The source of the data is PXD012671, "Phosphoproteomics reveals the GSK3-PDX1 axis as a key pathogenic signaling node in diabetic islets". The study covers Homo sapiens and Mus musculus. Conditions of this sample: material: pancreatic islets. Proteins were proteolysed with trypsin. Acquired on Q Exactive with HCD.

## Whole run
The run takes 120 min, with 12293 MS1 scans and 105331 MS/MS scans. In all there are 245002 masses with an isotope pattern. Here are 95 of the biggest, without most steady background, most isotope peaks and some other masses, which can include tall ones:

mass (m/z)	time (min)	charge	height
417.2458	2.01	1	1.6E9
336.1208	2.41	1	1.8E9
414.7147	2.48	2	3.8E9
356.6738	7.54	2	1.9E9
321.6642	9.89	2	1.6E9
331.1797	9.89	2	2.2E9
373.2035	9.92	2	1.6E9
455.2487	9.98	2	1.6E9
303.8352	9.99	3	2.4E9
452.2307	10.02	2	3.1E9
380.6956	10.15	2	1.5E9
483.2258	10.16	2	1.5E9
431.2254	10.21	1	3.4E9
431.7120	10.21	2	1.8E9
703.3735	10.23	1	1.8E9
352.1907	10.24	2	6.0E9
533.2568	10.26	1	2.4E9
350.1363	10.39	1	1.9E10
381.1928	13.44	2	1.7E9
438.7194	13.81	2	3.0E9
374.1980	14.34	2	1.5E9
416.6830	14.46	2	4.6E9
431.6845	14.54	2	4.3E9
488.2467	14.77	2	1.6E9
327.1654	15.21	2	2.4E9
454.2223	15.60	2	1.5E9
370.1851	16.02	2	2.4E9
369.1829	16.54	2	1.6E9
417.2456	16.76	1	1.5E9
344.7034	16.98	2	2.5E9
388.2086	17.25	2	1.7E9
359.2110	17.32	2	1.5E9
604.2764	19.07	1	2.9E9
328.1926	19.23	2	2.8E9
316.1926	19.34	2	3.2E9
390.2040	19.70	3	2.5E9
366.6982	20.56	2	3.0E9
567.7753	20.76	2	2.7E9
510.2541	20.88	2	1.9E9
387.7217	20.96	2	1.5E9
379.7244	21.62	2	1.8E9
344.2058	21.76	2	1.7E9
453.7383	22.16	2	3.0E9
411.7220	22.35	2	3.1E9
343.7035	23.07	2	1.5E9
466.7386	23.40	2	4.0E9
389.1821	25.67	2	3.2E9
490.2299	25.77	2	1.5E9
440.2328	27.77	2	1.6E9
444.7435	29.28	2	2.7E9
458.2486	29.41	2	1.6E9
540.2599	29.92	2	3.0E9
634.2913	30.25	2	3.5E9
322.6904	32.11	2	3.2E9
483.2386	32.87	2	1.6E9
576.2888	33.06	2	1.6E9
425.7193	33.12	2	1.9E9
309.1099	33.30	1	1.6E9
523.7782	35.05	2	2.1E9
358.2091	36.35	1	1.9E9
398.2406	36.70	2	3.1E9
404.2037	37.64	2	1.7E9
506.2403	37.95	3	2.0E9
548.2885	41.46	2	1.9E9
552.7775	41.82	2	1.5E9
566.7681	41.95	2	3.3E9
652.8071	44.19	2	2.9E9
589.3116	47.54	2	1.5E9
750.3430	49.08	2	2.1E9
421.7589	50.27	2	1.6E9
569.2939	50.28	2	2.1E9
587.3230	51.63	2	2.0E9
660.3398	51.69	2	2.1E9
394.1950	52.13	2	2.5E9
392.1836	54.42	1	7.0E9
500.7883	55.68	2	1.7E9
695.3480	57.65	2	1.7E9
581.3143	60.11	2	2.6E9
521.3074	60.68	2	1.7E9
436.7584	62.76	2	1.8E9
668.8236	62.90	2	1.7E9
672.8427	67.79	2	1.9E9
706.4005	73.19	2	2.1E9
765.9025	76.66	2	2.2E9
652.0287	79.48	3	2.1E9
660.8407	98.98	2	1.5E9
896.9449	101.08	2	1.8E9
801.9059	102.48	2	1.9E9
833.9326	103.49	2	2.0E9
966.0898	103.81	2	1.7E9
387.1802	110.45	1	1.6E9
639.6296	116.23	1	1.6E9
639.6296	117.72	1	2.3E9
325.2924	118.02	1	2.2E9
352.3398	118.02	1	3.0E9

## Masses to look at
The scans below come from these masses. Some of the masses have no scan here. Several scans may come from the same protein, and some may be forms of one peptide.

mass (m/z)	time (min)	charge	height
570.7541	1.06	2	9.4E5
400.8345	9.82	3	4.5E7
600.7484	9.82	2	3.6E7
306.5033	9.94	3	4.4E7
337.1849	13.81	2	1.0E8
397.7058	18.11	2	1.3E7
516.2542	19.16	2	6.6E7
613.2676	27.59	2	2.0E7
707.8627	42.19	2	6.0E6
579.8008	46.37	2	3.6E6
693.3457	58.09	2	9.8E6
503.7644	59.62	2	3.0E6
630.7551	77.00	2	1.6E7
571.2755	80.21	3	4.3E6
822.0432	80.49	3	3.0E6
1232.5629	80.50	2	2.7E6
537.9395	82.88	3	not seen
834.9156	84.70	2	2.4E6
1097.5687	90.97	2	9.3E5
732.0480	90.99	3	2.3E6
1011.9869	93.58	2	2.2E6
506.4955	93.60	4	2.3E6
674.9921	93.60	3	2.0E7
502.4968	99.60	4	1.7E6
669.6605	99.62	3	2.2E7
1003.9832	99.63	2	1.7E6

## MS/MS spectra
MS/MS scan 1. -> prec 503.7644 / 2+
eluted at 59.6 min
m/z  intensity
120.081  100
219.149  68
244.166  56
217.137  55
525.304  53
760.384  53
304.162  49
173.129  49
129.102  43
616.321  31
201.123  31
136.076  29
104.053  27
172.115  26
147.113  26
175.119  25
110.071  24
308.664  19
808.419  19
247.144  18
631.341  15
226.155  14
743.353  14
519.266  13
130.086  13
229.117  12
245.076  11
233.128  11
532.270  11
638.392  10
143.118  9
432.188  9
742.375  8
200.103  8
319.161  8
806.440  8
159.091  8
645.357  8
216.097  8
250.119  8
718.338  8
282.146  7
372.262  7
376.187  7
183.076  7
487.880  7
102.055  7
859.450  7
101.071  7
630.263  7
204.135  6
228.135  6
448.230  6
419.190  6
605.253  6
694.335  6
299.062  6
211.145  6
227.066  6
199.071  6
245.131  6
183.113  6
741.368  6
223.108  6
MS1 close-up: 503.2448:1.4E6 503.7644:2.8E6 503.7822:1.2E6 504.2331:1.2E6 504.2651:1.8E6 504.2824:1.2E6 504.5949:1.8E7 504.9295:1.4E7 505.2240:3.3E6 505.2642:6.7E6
Match: FVEVLDER - 0.99
Source protein: Small G protein signaling modulator 3 (SGSM3, Q96HU1)
Matched peaks: 102.055 = imm E | 120.081 = imm F | 175.119 = y(1) | 219.149 = a(2) | 247.144 = b(2) | 304.162 = y(2) | 376.187 = b(3) | 419.190 = y(3) | 532.270 = y(4) | 631.341 = y(5) | 742.375 = y(6)-H2O | 743.353 = y(6)-NH3 | 760.384 = y(6) | 859.450 = y(7)

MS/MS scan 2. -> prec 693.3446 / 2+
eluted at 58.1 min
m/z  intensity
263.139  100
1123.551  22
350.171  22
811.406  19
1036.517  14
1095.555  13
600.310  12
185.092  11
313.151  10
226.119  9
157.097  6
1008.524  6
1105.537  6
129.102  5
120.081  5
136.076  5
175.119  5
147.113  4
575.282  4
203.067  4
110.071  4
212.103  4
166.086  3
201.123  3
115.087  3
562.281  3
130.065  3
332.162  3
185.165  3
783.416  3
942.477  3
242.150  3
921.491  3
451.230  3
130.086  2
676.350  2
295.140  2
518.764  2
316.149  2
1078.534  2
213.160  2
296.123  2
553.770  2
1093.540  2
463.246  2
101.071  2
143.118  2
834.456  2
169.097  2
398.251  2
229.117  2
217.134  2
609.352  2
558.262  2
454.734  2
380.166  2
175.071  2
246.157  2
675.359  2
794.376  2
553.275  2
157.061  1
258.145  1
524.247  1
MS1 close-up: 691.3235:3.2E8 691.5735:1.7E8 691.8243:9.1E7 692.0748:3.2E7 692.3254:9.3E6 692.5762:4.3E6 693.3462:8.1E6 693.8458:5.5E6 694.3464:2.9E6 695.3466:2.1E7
Match: SDLQRPNPQSPF - 0.99
Source protein: Mucin-13 (MUC13, Q9H3R2)
Matched peaks: 101.071 = imm Q | 120.081 = imm F | 157.097 = int(SP-CO) | 166.086 = y(1) | 175.071 = a(2) | 185.092 = int(SP) | 201.123 = int(DL-CO) | 203.067 = b(2) | 212.103 = int(PN) | 226.119 = int(PQ) | 229.117 = int(DL) | 242.150 = int(LQ) | 263.139 = y(2) | 295.140 = int(PQS-H2O) | 313.151 = int(PQS) | 316.149 = b(3) | 332.162 = y(3)-H2O | 350.171 = y(3) | 398.251 = int(LQR) | 454.734 = b(8)²⁺ | 518.764 = b(9)²⁺ | 524.247 = int(PNPQS) | 553.275 = b(10)-H2O²⁺ | 553.770 = b(10)-NH3²⁺ | 562.281 = b(10)²⁺ | 575.282 = y(5) | 600.310 = b(5) | 783.416 = a(7) | 794.376 = b(7)-NH3 | 811.406 = b(7) | 942.477 = y(8) | 1008.524 = a(9) | 1036.517 = b(9) | 1095.555 = a(10) | 1105.537 = b(10)-H2O | 1123.551 = b(10)

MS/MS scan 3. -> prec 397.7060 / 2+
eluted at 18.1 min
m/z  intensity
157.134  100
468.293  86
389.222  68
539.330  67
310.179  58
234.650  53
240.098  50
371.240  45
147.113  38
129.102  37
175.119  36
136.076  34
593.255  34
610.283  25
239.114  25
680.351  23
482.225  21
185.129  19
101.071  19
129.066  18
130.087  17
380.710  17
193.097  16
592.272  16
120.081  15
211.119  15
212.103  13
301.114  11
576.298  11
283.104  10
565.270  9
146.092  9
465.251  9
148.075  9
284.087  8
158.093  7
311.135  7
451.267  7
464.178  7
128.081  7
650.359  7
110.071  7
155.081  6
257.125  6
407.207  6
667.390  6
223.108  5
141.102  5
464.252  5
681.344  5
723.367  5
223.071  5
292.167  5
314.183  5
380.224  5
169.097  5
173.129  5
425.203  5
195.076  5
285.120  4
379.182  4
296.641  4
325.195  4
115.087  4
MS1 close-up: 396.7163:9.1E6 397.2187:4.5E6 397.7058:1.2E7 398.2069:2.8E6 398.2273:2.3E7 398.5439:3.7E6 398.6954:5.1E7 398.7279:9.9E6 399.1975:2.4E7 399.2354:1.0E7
Match: ALQGDYK - 0.99
Source protein: Transmembrane and coiled-coil domain-containing protein 3 (TMCO3, Q6UWJ1)
Matched peaks: 101.071 = imm Q | 129.102 = y(1)-H2O | 130.087 = y(1)-NH3 | 136.076 = imm Y | 147.113 = y(1) | 157.134 = a(2) | 185.129 = b(2) | 292.167 = y(2)-H2O | 296.641 = y(5)-H2O²⁺ | 301.114 = int(QGD) | 310.179 = y(2) | 425.203 = y(3) | 464.178 = int(QGDY) | 482.225 = y(4) | 592.272 = y(5)-H2O | 593.255 = y(5)-NH3 | 610.283 = y(5) | 723.367 = y(6)
Further peaks fit a co-eluting peptide: QQAPPVR, 2+, precursor 398.23. Ions: 175.119 = y(1) | 257.125 = b(2) | 371.240 = y(3) | 468.293 = y(4) | 539.330 = y(5) | 667.390 = y(6)

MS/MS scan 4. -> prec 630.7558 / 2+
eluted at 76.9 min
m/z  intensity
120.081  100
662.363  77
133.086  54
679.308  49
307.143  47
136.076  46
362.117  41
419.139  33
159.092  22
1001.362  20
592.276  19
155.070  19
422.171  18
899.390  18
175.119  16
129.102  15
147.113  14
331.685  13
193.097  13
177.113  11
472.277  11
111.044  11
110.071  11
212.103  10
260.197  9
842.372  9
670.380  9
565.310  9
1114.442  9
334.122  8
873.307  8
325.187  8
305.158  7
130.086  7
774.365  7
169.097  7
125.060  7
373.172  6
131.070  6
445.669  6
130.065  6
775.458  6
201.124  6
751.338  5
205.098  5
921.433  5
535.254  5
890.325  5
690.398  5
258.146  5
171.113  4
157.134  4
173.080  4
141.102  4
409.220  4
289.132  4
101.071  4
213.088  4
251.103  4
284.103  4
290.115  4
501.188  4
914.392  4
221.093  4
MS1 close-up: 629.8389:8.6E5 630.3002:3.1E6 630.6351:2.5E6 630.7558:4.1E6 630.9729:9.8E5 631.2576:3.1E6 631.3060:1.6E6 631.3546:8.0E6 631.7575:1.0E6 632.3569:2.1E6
Match: C[+39.9949]AFGYSGLDC[+57.0215]K - 0.70; else another sequence or form - 0.30
Source protein: Mucin-13 (MUC13, Q9H3R2), if the peptide is right
Matched peaks: 120.081 = imm F | 129.102 = y(1)-H2O | 130.086 = y(1)-NH3 | 136.076 = imm Y | 147.113 = y(1) | 171.113 = int(GL) | 193.097 = int(GY-CO) | 205.098 = int(FG) | 221.093 = int(GY) | 251.103 = int(YS) | 258.146 = int(SGL) | 289.132 = y(2)-H2O | 290.115 = y(2)-NH3 | 307.143 = y(2) | 334.122 = a(3) | 362.117 = b(3) | 373.172 = int(SGLD) | 419.139 = b(4) | 422.171 = y(3) | 535.254 = y(4) | 592.276 = y(5) | 679.308 = y(6) | 842.372 = y(7) | 899.390 = y(8)

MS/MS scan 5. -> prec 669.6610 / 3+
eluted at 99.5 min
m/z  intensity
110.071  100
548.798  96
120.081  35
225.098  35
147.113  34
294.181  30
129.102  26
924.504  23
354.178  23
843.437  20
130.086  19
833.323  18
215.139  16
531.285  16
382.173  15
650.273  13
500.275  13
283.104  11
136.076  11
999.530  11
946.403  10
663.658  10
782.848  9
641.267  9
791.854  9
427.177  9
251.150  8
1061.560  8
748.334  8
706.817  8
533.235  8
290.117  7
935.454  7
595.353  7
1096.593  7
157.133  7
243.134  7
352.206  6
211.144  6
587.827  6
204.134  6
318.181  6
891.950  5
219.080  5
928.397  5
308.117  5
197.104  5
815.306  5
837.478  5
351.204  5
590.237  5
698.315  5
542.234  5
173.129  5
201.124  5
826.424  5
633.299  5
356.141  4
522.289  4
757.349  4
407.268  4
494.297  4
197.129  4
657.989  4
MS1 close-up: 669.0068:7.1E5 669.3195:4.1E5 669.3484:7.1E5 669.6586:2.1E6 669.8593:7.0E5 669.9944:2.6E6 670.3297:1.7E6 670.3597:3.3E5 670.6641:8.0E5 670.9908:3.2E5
Match: HSMAYQDLHSEITSLFK - 0.99
Source protein: Mucin-13 (MUC13, Q9H3R2)
Matched peaks: 110.071 = imm H | 120.081 = imm F | 129.102 = y(1)-H2O | 130.086 = y(1)-NH3 | 136.076 = imm Y | 147.113 = y(1) | 173.129 = int(SL-CO) | 197.104 = a(2) | 197.129 = int(IT-H2O) | 201.124 = int(SL) | 204.134 = y(3)²⁺ | 215.139 = int(IT) | 219.080 = int(SM) | 225.098 = b(2) | 243.134 = int(EI) | 251.150 = int(LH) | 290.117 = int(SMA) | 294.181 = y(2) | 356.141 = b(3) | 407.268 = y(3) | 427.177 = b(4) | 494.297 = y(4) | 522.289 = y(9)-H2O²⁺ | 531.285 = y(9)²⁺ | 533.235 = b(9)-H2O²⁺ | 542.234 = b(9)²⁺ | 587.827 = y(10)²⁺ | 590.237 = b(5) | 595.353 = y(5) | 641.267 = b(11)-H2O²⁺ | 650.273 = b(11)²⁺ | 663.658 = precursor-H2O³⁺ | 698.315 = b(12)-NH3²⁺ | 706.817 = b(12)²⁺ | 748.334 = b(13)-H2O²⁺ | 757.349 = b(13)²⁺ | 791.854 = b(14)-H2O²⁺ | 815.306 = b(7)-H2O | 826.424 = y(14)²⁺ | 833.323 = b(7) | 837.478 = y(7) | 891.950 = y(15)²⁺ | 924.504 = y(8) | 928.397 = b(8)-H2O | 935.454 = y(16)²⁺ | 946.403 = b(8) | 1061.560 = y(9)

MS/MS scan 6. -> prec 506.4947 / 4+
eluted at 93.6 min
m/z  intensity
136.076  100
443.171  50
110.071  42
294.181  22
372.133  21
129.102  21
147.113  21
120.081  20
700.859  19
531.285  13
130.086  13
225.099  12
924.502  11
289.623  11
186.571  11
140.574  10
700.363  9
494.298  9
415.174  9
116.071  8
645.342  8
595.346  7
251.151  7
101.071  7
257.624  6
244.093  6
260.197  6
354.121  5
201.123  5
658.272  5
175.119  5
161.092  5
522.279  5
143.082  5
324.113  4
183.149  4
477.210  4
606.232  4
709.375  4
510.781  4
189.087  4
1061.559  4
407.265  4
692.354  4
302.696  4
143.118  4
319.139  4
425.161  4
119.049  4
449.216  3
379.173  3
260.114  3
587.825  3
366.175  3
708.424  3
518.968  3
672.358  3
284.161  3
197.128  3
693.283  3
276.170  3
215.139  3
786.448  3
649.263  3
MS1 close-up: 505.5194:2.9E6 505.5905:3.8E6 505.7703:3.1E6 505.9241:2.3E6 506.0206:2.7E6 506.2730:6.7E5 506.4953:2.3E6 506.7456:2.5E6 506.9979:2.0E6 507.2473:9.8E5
Compared with scan 5, this peptide measures about 15.99 Da heavier. The peaks in common include scan 5's y(2), y(3), y(4), y(5), y(8), y(9), y(9)²⁺ and y(10)²⁺. Moved by the same mass, divided by the ion's charge: scan 5's b(3) to 372.133, b(4) to 443.171, b(5) to 606.232, b(11)²⁺ to 658.272.
Match: HSM[+15.9949]AYQDLHSEITSLFK - 0.99
Source protein: Mucin-13 (MUC13, Q9H3R2)
Matched peaks: 101.071 = imm Q | 110.071 = imm H | 120.081 = imm F | 129.102 = y(1)-H2O | 130.086 = y(1)-NH3 | 136.076 = imm Y | 147.113 = y(1) | 161.092 = int(TS-CO) | 186.571 = b(3)²⁺ | 189.087 = int(TS) | 197.128 = int(IT-H2O) | 201.123 = int(SL) | 215.139 = int(IT) | 225.099 = b(2) | 244.093 = int(QD) | 251.151 = int(LH) | 276.170 = y(2)-H2O | 294.181 = y(2) | 354.121 = b(3)-H2O | 366.175 = int(DLH) | 372.133 = b(3) | 379.173 = b(4)-CH4SO | 407.265 = y(3) | 415.174 = a(4) | 425.161 = b(7)²⁺ | 443.171 = b(4) | 494.298 = y(4) | 522.279 = y(9)-H2O²⁺ | 531.285 = y(9)²⁺ | 587.825 = y(10)²⁺ | 595.346 = y(5) | 606.232 = b(5) | 645.342 = y(11)²⁺ | 649.263 = b(11)-H2O²⁺ | 658.272 = b(11)²⁺ | 700.363 = y(12)-H2O²⁺ | 700.859 = y(12)-NH3²⁺ | 708.424 = y(6) | 709.375 = y(12)²⁺ | 924.502 = y(8) | 1061.559 = y(9)

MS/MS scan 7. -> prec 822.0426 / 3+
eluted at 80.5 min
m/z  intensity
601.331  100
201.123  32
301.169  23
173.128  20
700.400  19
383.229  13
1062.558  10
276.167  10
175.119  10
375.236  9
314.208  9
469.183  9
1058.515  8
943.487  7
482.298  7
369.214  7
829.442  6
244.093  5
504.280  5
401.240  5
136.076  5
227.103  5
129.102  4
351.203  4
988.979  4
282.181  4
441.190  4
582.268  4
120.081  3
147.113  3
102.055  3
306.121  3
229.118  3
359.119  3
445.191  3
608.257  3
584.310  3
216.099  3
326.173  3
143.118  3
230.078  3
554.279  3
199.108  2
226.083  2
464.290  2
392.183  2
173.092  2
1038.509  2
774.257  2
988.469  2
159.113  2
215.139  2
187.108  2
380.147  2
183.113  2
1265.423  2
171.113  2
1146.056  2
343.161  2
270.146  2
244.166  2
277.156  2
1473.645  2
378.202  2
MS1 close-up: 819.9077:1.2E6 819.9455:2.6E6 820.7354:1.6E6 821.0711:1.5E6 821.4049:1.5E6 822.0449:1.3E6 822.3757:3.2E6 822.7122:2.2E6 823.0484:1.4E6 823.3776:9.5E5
Match: SLLSVSSGMEGDNEDNEVPEVTR - 0.99
Source protein: Phosphoinositide 3-kinase adapter protein 1 (PIK3AP1, Q6ZUJ8)
Matched peaks: 102.055 = imm E | 159.113 = int(SV-CO) | 173.128 = a(2) | 175.119 = y(1) | 183.113 = b(2)-H2O | 187.108 = int(SV) | 199.108 = int(PE-CO) | 201.123 = b(2) | 216.099 = int(NE-CO) | 226.083 = int(NE-H2O) | 227.103 = int(PE) | 229.118 = int(EV) | 230.078 = int(DN) | 244.093 = int(NE) | 276.167 = y(2) | 301.169 = y(5)²⁺ | 314.208 = b(3) | 326.173 = int(EVP) | 343.161 = int(NEV) | 359.119 = int(DNE) | 375.236 = y(3) | 383.229 = b(4)-H2O | 401.240 = b(4) | 482.298 = b(5)-H2O | 504.280 = y(4) | 584.310 = y(5)-NH3 | 601.331 = y(5) | 700.400 = y(6) | 829.442 = y(7) | 943.487 = y(8) | 1058.515 = y(9) | 1473.645 = y(13)

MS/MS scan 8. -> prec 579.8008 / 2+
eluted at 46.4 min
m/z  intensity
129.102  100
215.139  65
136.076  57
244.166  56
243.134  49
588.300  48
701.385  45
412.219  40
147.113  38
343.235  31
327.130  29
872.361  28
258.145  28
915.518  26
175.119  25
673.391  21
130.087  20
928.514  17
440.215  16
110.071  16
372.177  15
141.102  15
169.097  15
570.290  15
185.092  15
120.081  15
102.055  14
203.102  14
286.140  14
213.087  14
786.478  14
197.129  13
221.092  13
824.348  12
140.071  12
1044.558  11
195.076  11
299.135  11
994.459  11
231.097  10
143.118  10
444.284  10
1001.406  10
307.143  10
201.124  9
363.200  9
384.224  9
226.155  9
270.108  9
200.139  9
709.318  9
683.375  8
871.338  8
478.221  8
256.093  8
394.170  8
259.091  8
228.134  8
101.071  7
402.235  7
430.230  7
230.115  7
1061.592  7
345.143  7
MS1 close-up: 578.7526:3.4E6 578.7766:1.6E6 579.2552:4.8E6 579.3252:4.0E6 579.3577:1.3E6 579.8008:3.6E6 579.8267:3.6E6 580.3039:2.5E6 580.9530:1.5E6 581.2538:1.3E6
Match: ETGGILGEGTPK - 0.90
Source protein: Chloride channel CLIC-like protein 1 (CLCC1, Q96S66)
Matched peaks: 102.055 = a(1) | 129.102 = y(1)-H2O | 130.087 = y(1)-NH3 | 147.113 = y(1) | 203.102 = a(2) | 213.087 = b(2)-H2O | 226.155 = y(2)-H2O | 228.134 = int(GGI) | 231.097 = b(2) | 244.166 = y(2) | 270.108 = b(3)-H2O | 286.140 = y(6)-NH3²⁺ | 327.130 = b(4)-H2O | 345.143 = b(4) | 384.224 = y(4)-H2O | 402.235 = y(4) | 440.215 = b(5)-H2O | 570.290 = y(6)-H2O | 588.300 = y(6) | 683.375 = y(7)-H2O | 701.385 = y(7) | 928.514 = y(10)

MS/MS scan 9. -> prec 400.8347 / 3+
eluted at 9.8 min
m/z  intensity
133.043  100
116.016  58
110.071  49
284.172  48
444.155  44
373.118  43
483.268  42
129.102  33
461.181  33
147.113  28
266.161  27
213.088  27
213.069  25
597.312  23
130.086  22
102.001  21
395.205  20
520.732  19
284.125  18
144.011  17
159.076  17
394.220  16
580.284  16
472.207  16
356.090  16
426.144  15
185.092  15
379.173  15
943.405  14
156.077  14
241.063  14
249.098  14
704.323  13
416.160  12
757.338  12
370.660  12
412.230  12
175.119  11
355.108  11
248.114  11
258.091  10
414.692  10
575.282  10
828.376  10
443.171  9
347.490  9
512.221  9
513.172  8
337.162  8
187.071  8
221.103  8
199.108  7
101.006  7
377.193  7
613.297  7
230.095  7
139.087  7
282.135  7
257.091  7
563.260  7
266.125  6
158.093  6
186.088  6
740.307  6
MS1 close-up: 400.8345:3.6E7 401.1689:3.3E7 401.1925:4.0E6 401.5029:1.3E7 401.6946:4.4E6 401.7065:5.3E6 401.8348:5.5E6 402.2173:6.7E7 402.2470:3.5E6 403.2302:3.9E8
Match: C[+57.0215]PDAC[+57.0215]NAQHK - 0.99
Source protein: Mucin-13 (MUC13, Q9H3R2)
Matched peaks: 110.071 = imm H | 129.102 = y(1)-H2O | 130.086 = y(1)-NH3 | 133.043 = a(1) | 147.113 = y(1) | 158.093 = int(NA-CO) | 159.076 = int(DA-CO) | 185.092 = int(PD-CO) | 186.088 = int(NA) | 187.071 = int(DA) | 213.088 = int(PD) | 230.095 = a(2) | 258.091 = b(2) | 266.125 = int(QH) | 266.161 = y(2)-H2O | 284.125 = int(PDA) | 284.172 = y(2) | 337.162 = int(AQH) | 347.490 = y(9)³⁺ | 355.108 = b(3)-H2O | 370.660 = y(6)-NH3²⁺ | 373.118 = b(3) | 379.173 = y(6)²⁺ | 394.220 = y(3)-H2O | 395.205 = y(3)-NH3 | 412.230 = y(3) | 414.692 = y(7)²⁺ | 416.160 = a(4) | 426.144 = b(4)-H2O | 444.155 = b(4) | 472.207 = y(8)²⁺ | 483.268 = y(4) | 512.221 = y(9)-NH3²⁺ | 520.732 = y(9)²⁺ | 580.284 = y(5)-NH3 | 597.312 = y(5) | 757.338 = y(6) | 828.376 = y(7) | 943.405 = y(8)

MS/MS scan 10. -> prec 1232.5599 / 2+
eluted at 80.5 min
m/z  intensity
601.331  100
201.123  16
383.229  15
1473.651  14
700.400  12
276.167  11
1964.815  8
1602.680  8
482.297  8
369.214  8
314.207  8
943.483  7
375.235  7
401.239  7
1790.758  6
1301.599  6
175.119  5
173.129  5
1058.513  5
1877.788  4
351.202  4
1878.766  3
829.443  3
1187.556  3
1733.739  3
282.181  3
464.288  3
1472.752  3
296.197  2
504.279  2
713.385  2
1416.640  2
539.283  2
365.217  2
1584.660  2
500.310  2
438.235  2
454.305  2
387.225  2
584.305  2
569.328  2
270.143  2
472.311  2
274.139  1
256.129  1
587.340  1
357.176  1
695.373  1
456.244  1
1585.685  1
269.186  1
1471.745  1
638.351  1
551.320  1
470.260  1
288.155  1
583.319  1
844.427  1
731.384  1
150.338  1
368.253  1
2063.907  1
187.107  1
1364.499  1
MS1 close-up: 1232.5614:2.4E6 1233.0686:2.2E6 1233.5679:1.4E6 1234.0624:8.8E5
The same neutral mass as scan 7, at another charge and at about the same time. Shared peaks include that scan's y(3), y(4), y(5), y(6), y(7), y(8), y(9) and y(13).
Match: SLLSVSSGMEGDNEDNEVPEVTR - 0.99
Source protein: Phosphoinositide 3-kinase adapter protein 1 (PIK3AP1, Q6ZUJ8)
Matched peaks: 173.129 = a(2) | 175.119 = y(1) | 187.107 = int(SV) | 201.123 = b(2) | 256.129 = int(SVS-H2O) | 274.139 = int(SVS) | 276.167 = y(2) | 296.197 = b(3)-H2O | 314.207 = b(3) | 375.235 = y(3) | 383.229 = b(4)-H2O | 387.225 = int(LSVS) | 401.239 = b(4) | 472.311 = a(5) | 482.297 = b(5)-H2O | 500.310 = b(5) | 504.279 = y(4) | 569.328 = b(6)-H2O | 583.319 = y(5)-H2O | 584.305 = y(5)-NH3 | 587.340 = b(6) | 601.331 = y(5) | 700.400 = y(6) | 713.385 = b(8)-H2O | 829.443 = y(7) | 844.427 = b(9)-H2O | 943.483 = y(8) | 1058.513 = y(9) | 1187.556 = y(10) | 1301.599 = y(11) | 1473.651 = y(13) | 1602.680 = y(14) | 1733.739 = y(15) | 1790.758 = y(16) | 1877.788 = y(17) | 1964.815 = y(18)

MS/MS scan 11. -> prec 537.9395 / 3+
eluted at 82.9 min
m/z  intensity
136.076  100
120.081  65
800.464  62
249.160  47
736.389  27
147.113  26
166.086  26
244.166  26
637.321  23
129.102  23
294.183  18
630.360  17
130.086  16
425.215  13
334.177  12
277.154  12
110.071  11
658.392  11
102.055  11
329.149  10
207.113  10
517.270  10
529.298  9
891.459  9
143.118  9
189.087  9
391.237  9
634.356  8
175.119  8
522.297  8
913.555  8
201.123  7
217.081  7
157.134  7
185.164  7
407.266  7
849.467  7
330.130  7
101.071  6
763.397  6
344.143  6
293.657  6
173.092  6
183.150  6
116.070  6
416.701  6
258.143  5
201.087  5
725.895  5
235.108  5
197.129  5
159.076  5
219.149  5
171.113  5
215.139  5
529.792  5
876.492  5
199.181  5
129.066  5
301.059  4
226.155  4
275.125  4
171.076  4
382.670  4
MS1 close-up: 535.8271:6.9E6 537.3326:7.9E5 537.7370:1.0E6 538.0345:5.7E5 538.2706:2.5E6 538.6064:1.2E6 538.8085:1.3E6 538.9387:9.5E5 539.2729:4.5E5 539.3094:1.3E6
Match: STGFTNLGAEGSVFPK - 0.90
Source protein: Mucin-13 (MUC13, Q9H3R2)
Matched peaks: 102.055 = imm E | 120.081 = imm F | 129.102 = y(1)-H2O | 130.086 = y(1)-NH3 | 147.113 = y(1) | 171.076 = b(2)-H2O | 189.087 = b(2) | 226.155 = y(2)-H2O | 244.166 = y(2) | 334.177 = int(SVF) | 391.237 = y(3) | 634.356 = y(6) | 763.397 = y(7) | 891.459 = y(9)

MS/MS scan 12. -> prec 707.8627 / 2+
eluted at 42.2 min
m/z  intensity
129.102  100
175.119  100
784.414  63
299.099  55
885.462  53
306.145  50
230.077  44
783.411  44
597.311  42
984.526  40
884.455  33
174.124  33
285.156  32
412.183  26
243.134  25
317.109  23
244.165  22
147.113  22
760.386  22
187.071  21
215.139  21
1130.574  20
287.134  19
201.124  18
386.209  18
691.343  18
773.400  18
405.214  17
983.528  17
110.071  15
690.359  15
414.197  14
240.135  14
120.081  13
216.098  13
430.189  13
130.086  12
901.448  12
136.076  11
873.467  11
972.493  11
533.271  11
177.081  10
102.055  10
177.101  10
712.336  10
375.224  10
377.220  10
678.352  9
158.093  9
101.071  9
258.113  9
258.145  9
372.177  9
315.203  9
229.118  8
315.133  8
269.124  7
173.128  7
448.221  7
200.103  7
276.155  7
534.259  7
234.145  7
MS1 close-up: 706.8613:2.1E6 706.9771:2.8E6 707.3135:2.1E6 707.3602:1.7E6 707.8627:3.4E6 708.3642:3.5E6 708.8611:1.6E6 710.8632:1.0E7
Match: [+57.0215]-VQEQLGNDVVEK - 0.75; else another sequence or form - 0.25
Source protein: Phosphomannomutase 2 (PMM2, O15305), if the peptide is right
Matched peaks: 101.071 = imm Q | 102.055 = imm E | 129.102 = a(1) | 130.086 = y(1)-NH3 | 147.113 = y(1) | 258.145 = y(2)-H2O | 276.155 = y(2) | 285.156 = b(2) | 375.224 = y(3) | 414.197 = b(3) | 760.386 = y(7) | 873.467 = y(8) | 1130.574 = y(10)

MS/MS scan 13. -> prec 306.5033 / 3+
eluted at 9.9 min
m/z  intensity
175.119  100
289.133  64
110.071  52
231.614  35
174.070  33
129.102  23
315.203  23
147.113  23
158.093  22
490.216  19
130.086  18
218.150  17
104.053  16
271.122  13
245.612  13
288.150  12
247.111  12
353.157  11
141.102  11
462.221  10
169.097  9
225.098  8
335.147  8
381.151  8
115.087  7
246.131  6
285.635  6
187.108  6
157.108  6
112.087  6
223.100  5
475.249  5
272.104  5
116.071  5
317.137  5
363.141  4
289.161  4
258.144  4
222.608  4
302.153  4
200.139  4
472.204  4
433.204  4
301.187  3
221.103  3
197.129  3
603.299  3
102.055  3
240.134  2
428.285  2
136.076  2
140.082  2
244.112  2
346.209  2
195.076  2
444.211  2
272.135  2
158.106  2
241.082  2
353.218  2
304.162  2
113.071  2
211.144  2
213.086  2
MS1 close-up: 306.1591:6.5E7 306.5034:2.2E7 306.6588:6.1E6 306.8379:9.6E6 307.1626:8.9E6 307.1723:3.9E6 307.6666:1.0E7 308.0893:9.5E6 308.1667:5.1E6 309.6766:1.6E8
Match: HSQHLPAK - 0.99
Source protein: Phosphoinositide 3-kinase adapter protein 1 (PIK3AP1, Q6ZUJ8)
Matched peaks: 110.071 = imm H | 129.102 = y(1)-H2O | 130.086 = y(1)-NH3 | 147.113 = y(1) | 158.106 = y(3)²⁺ | 200.139 = y(2)-H2O | 218.150 = y(2) | 225.098 = b(2) | 245.612 = b(4)²⁺ | 302.153 = b(5)²⁺ | 315.203 = y(3) | 335.147 = b(3)-H2O | 353.157 = b(3) | 428.285 = y(4) | 462.221 = a(4) | 472.204 = b(4)-H2O | 490.216 = b(4) | 603.299 = b(5)

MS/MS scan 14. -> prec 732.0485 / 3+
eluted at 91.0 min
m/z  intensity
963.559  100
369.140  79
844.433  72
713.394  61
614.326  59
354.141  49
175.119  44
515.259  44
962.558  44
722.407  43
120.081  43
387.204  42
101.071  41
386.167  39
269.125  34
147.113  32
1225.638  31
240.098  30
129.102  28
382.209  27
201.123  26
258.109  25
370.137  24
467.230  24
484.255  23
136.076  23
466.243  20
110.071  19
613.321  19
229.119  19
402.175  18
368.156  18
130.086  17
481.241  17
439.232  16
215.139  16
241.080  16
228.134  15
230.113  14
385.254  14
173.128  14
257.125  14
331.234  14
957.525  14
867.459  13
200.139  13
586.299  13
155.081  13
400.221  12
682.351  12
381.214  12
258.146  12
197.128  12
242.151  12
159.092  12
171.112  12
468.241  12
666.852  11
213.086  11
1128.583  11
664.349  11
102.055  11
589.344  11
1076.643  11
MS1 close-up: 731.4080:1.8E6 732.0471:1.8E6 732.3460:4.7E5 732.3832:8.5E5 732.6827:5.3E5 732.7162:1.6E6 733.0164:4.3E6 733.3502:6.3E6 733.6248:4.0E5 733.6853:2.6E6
Match: QQNLPTVTSPGNLMVVQPDR - 0.99
Source protein: Phosphoinositide 3-kinase adapter protein 1 (PIK3AP1, Q6ZUJ8)
Matched peaks: 101.071 = a(1) | 175.119 = y(1) | 240.098 = b(2)-NH3 | 257.125 = b(2) | 269.125 = int(PGN) | 354.141 = b(3)-NH3 | 382.209 = int(PGNL) | 387.204 = y(3) | 466.243 = b(4)-H2O | 467.230 = b(4)-NH3 | 484.255 = b(4) | 515.259 = y(4) | 613.321 = y(11)²⁺ | 614.326 = y(5) | 664.349 = b(6)-H2O | 682.351 = b(6) | 713.394 = y(6) | 844.433 = y(7) | 957.525 = y(8) | 1128.583 = y(10) | 1225.638 = y(11)

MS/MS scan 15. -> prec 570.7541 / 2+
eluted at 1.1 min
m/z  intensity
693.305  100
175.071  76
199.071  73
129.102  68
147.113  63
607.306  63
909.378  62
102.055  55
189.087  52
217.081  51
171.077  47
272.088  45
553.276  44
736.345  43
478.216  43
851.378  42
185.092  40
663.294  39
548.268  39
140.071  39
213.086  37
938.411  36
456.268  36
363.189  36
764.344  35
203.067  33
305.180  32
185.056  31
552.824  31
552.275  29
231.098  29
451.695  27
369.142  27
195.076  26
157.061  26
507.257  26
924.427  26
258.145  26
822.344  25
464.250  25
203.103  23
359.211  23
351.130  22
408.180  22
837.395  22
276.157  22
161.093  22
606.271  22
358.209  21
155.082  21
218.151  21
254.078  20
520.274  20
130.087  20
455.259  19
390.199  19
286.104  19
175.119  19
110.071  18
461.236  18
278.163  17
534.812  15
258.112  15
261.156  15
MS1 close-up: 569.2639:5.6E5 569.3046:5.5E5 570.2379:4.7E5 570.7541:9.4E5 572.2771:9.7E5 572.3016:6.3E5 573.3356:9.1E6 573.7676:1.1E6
Match: ESSTESSQSAK - 0.99
Source protein: Chloride channel CLIC-like protein 1 (CLCC1, Q96S66)
Matched peaks: 102.055 = a(1) | 129.102 = y(1)-H2O | 130.087 = y(1)-NH3 | 147.113 = y(1) | 189.087 = a(2) | 199.071 = b(2)-H2O | 217.081 = b(2) | 218.151 = y(2) | 286.104 = b(3)-H2O | 305.180 = y(3) | 520.274 = y(5) | 607.306 = y(6) | 736.345 = y(7) | 837.395 = y(8) | 924.427 = y(9)

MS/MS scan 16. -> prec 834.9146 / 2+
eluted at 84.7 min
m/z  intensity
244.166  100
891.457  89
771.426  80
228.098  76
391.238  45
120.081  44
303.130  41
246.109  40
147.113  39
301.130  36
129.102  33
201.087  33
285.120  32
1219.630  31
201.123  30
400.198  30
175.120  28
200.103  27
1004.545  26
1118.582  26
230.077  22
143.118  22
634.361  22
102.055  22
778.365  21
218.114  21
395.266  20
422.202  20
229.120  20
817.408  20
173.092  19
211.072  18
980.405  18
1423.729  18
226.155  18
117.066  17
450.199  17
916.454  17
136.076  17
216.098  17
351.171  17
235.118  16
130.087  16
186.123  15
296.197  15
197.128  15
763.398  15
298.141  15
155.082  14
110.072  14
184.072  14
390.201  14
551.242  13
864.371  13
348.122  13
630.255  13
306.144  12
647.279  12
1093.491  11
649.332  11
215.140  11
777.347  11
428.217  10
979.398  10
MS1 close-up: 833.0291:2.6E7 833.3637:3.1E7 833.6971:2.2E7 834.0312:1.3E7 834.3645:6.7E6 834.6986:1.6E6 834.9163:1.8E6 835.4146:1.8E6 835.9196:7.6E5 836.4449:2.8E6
Against scan 11, the neutral mass is about 57.02 Da heavier. Shared peaks include that scan's y(1), y(2), y(3), y(6), y(7) and y(9). Moved by the same mass: scan 11's b(2) to 246.109.
Match: [+57.0215]-STGFTNLGAEGSVFPK - 0.70; else another sequence or form - 0.30
Source protein: Mucin-13 (MUC13, Q9H3R2), if the peptide is right
Matched peaks: 102.055 = imm E | 117.066 = a(1) | 120.081 = imm F | 129.102 = y(1)-H2O | 130.087 = y(1)-NH3 | 147.113 = y(1) | 173.092 = int(AE-CO) | 201.087 = int(AE) | 216.098 = int(TN) | 218.114 = a(2) | 226.155 = y(2)-H2O | 228.098 = b(2)-H2O | 244.166 = y(2) | 246.109 = b(2) | 285.120 = b(3)-H2O | 303.130 = b(3) | 306.144 = int(TGF) | 391.238 = y(3) | 422.202 = a(4) | 450.199 = b(4) | 551.242 = b(5) | 634.361 = y(6) | 647.279 = b(6)-H2O | 763.398 = y(7) | 778.365 = b(7) | 817.408 = y(8)-NH3 | 891.457 = y(9) | 1004.545 = y(10) | 1118.582 = y(11) | 1219.630 = y(12) | 1423.729 = y(14)

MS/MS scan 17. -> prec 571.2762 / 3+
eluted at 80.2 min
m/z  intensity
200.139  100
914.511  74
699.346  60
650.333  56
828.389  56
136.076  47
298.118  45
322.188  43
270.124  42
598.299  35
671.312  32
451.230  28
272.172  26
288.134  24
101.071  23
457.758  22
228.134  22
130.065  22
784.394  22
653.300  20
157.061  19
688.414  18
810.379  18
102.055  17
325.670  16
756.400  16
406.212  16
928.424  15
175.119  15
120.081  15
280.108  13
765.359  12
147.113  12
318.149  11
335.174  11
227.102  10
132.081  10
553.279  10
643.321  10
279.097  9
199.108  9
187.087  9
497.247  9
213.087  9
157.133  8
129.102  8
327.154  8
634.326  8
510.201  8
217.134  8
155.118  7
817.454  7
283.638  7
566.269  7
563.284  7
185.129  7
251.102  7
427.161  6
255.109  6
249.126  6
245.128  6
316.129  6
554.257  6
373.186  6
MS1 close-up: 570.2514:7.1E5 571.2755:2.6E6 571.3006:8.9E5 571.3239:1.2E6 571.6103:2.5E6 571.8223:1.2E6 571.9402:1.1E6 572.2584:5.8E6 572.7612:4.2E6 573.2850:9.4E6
Match: DRPQSSIYDPFAGMK - 0.99
Source protein: Phosphoinositide 3-kinase adapter protein 1 (PIK3AP1, Q6ZUJ8)
Matched peaks: 101.071 = imm Q | 120.081 = imm F | 129.102 = y(1)-H2O | 136.076 = imm Y | 147.113 = y(1) | 249.126 = b(4)²⁺ | 255.109 = b(2)-NH3 | 283.638 = b(5)-H2O²⁺ | 318.149 = y(3)-NH3 | 325.670 = y(6)²⁺ | 327.154 = b(6)-H2O²⁺ | 335.174 = y(3) | 373.186 = int(PFAG) | 406.212 = y(4) | 497.247 = b(4) | 553.279 = y(5) | 566.269 = b(5)-H2O | 650.333 = y(6) | 653.300 = b(6)-H2O | 671.312 = b(6) | 756.400 = a(7) | 765.359 = y(7) | 784.394 = b(7) | 928.424 = y(8)

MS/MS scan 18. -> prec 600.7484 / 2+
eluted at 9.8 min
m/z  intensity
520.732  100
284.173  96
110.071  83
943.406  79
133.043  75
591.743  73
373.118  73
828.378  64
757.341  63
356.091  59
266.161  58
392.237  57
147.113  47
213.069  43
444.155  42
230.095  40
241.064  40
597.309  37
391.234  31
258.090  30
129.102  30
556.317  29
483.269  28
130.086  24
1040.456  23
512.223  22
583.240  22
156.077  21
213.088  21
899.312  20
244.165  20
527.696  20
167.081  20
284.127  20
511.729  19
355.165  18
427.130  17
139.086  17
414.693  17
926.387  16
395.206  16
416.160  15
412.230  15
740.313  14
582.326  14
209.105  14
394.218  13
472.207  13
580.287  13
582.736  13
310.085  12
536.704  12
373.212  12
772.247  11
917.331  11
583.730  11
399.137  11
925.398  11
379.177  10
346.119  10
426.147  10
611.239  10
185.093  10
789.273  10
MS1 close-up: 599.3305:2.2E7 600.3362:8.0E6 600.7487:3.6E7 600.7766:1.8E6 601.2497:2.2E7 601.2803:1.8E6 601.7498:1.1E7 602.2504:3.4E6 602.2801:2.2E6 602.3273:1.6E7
The same neutral mass as scan 9, at another charge and at about the same time. The peaks in common include that scan's y(5), y(6), y(6)²⁺, y(7), y(7)²⁺, y(8), y(8)²⁺ and y(9)²⁺.
Match: C[+57.0215]PDAC[+57.0215]NAQHK - 0.99
Source protein: Mucin-13 (MUC13, Q9H3R2)
Matched peaks: 110.071 = imm H | 129.102 = y(1)-H2O | 130.086 = y(1)-NH3 | 133.043 = a(1) | 147.113 = y(1) | 185.093 = int(PD-CO) | 213.088 = int(PD) | 230.095 = a(2) | 258.090 = b(2) | 266.161 = y(2)-H2O | 284.127 = int(PDA) | 284.173 = y(2) | 346.119 = int(AC[+57.0215]N) | 373.118 = b(3) | 379.177 = y(6)²⁺ | 394.218 = y(3)-H2O | 395.206 = y(3)-NH3 | 412.230 = y(3) | 414.693 = y(7)²⁺ | 416.160 = a(4) | 426.147 = b(4)-H2O | 444.155 = b(4) | 472.207 = y(8)²⁺ | 483.269 = y(4) | 511.729 = y(9)-H2O²⁺ | 512.223 = y(9)-NH3²⁺ | 520.732 = y(9)²⁺ | 527.696 = b(9)²⁺ | 580.287 = y(5)-NH3 | 591.743 = precursor-H2O²⁺ | 597.309 = y(5) | 740.313 = y(6)-NH3 | 757.341 = y(6) | 772.247 = b(7)-NH3 | 789.273 = b(7) | 828.378 = y(7) | 899.312 = b(8)-H2O | 917.331 = b(8) | 925.398 = y(8)-H2O | 926.387 = y(8)-NH3 | 943.406 = y(8) | 1040.456 = y(9)

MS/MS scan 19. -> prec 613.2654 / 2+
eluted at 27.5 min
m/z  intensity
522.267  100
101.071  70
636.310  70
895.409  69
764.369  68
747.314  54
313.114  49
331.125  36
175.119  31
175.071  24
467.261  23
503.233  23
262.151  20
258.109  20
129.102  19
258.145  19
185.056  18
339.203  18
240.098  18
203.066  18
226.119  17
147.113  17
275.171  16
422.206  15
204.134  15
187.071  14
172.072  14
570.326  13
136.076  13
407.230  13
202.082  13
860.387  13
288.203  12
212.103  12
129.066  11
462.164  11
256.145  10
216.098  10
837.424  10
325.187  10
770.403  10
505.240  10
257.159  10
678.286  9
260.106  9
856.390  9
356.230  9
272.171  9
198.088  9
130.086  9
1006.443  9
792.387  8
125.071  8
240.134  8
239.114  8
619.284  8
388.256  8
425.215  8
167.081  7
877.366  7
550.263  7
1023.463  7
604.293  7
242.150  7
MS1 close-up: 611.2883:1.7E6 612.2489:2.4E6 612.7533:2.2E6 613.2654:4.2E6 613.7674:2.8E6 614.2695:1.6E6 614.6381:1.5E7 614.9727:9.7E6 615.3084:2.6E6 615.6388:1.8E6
Match: DSQMQNPYSR - 0.99
Source protein: Mucin-13 (MUC13, Q9H3R2)
Matched peaks: 101.071 = imm Q | 136.076 = imm Y | 175.071 = a(2) | 175.119 = y(1) | 185.056 = b(2)-H2O | 198.088 = int(SQ-H2O) | 203.066 = b(2) | 212.103 = int(NP) | 216.098 = int(SQ) | 260.106 = int(QM) | 262.151 = y(2) | 313.114 = b(3)-H2O | 331.125 = b(3) | 425.215 = y(3) | 462.164 = b(4) | 503.233 = y(8)-H2O²⁺ | 505.240 = y(4)-NH3 | 522.267 = y(4) | 619.284 = y(5)-NH3 | 636.310 = y(5) | 764.369 = y(6) | 895.409 = y(7) | 1006.443 = y(8)-NH3 | 1023.463 = y(8)

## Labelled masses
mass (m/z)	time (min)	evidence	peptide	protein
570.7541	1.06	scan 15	ESSTESSQSAK	CLCC1
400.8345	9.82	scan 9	C[+57.0215]PDAC[+57.0215]NAQHK	MUC13
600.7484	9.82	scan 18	C[+57.0215]PDAC[+57.0215]NAQHK	MUC13
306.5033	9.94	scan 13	HSQHLPAK	PIK3AP1
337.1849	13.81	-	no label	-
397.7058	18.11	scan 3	ALQGDYK	TMCO3
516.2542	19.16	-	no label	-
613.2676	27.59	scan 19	DSQMQNPYSR	MUC13
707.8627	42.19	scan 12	[+57.0215]-VQEQLGNDVVEK (uncertain)	PMM2, if the peptide is right
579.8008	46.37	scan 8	ETGGILGEGTPK	CLCC1
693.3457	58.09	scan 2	SDLQRPNPQSPF	MUC13
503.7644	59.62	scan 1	FVEVLDER	SGSM3
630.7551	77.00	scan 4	C[+39.9949]AFGYSGLDC[+57.0215]K (uncertain)	MUC13, if the peptide is right
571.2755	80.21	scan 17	DRPQSSIYDPFAGMK	PIK3AP1
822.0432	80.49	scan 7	SLLSVSSGMEGDNEDNEVPEVTR	PIK3AP1
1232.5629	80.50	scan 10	SLLSVSSGMEGDNEDNEVPEVTR	PIK3AP1
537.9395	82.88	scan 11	STGFTNLGAEGSVFPK	MUC13
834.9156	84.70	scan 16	[+57.0215]-STGFTNLGAEGSVFPK (uncertain)	MUC13, if the peptide is right
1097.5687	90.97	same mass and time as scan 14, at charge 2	QQNLPTVTSPGNLMVVQPDR	PIK3AP1
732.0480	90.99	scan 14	QQNLPTVTSPGNLMVVQPDR	PIK3AP1
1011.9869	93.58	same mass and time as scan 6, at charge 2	HSM[+15.9949]AYQDLHSEITSLFK	MUC13
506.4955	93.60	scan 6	HSM[+15.9949]AYQDLHSEITSLFK	MUC13
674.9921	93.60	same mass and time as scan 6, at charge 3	HSM[+15.9949]AYQDLHSEITSLFK	MUC13
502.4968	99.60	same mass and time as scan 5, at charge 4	HSMAYQDLHSEITSLFK	MUC13
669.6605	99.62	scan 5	HSMAYQDLHSEITSLFK	MUC13
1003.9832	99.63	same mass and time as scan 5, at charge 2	HSMAYQDLHSEITSLFK	MUC13

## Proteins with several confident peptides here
- Scans 2, 5, 6, 9, 11, 18 and 19: 5 peptides of Mucin-13 (MUC13, Q9H3R2). These scans cover residues 234-250, 348-359, 367-376, 471-486 and 494-503 of its 512 residues. Scans 4 and 16 may belong here too.
- Scans 7, 10, 13, 14 and 17: 4 peptides of Phosphoinositide 3-kinase adapter protein 1 (PIK3AP1, Q6ZUJ8). These scans cover residues 166-185, 587-601, 681-688 and 734-756 of its 805 residues.
- Scans 8 and 15: 2 peptides of Chloride channel CLIC-like protein 1 (CLCC1, Q96S66). These scans cover residues 473-495 of its 551 residues.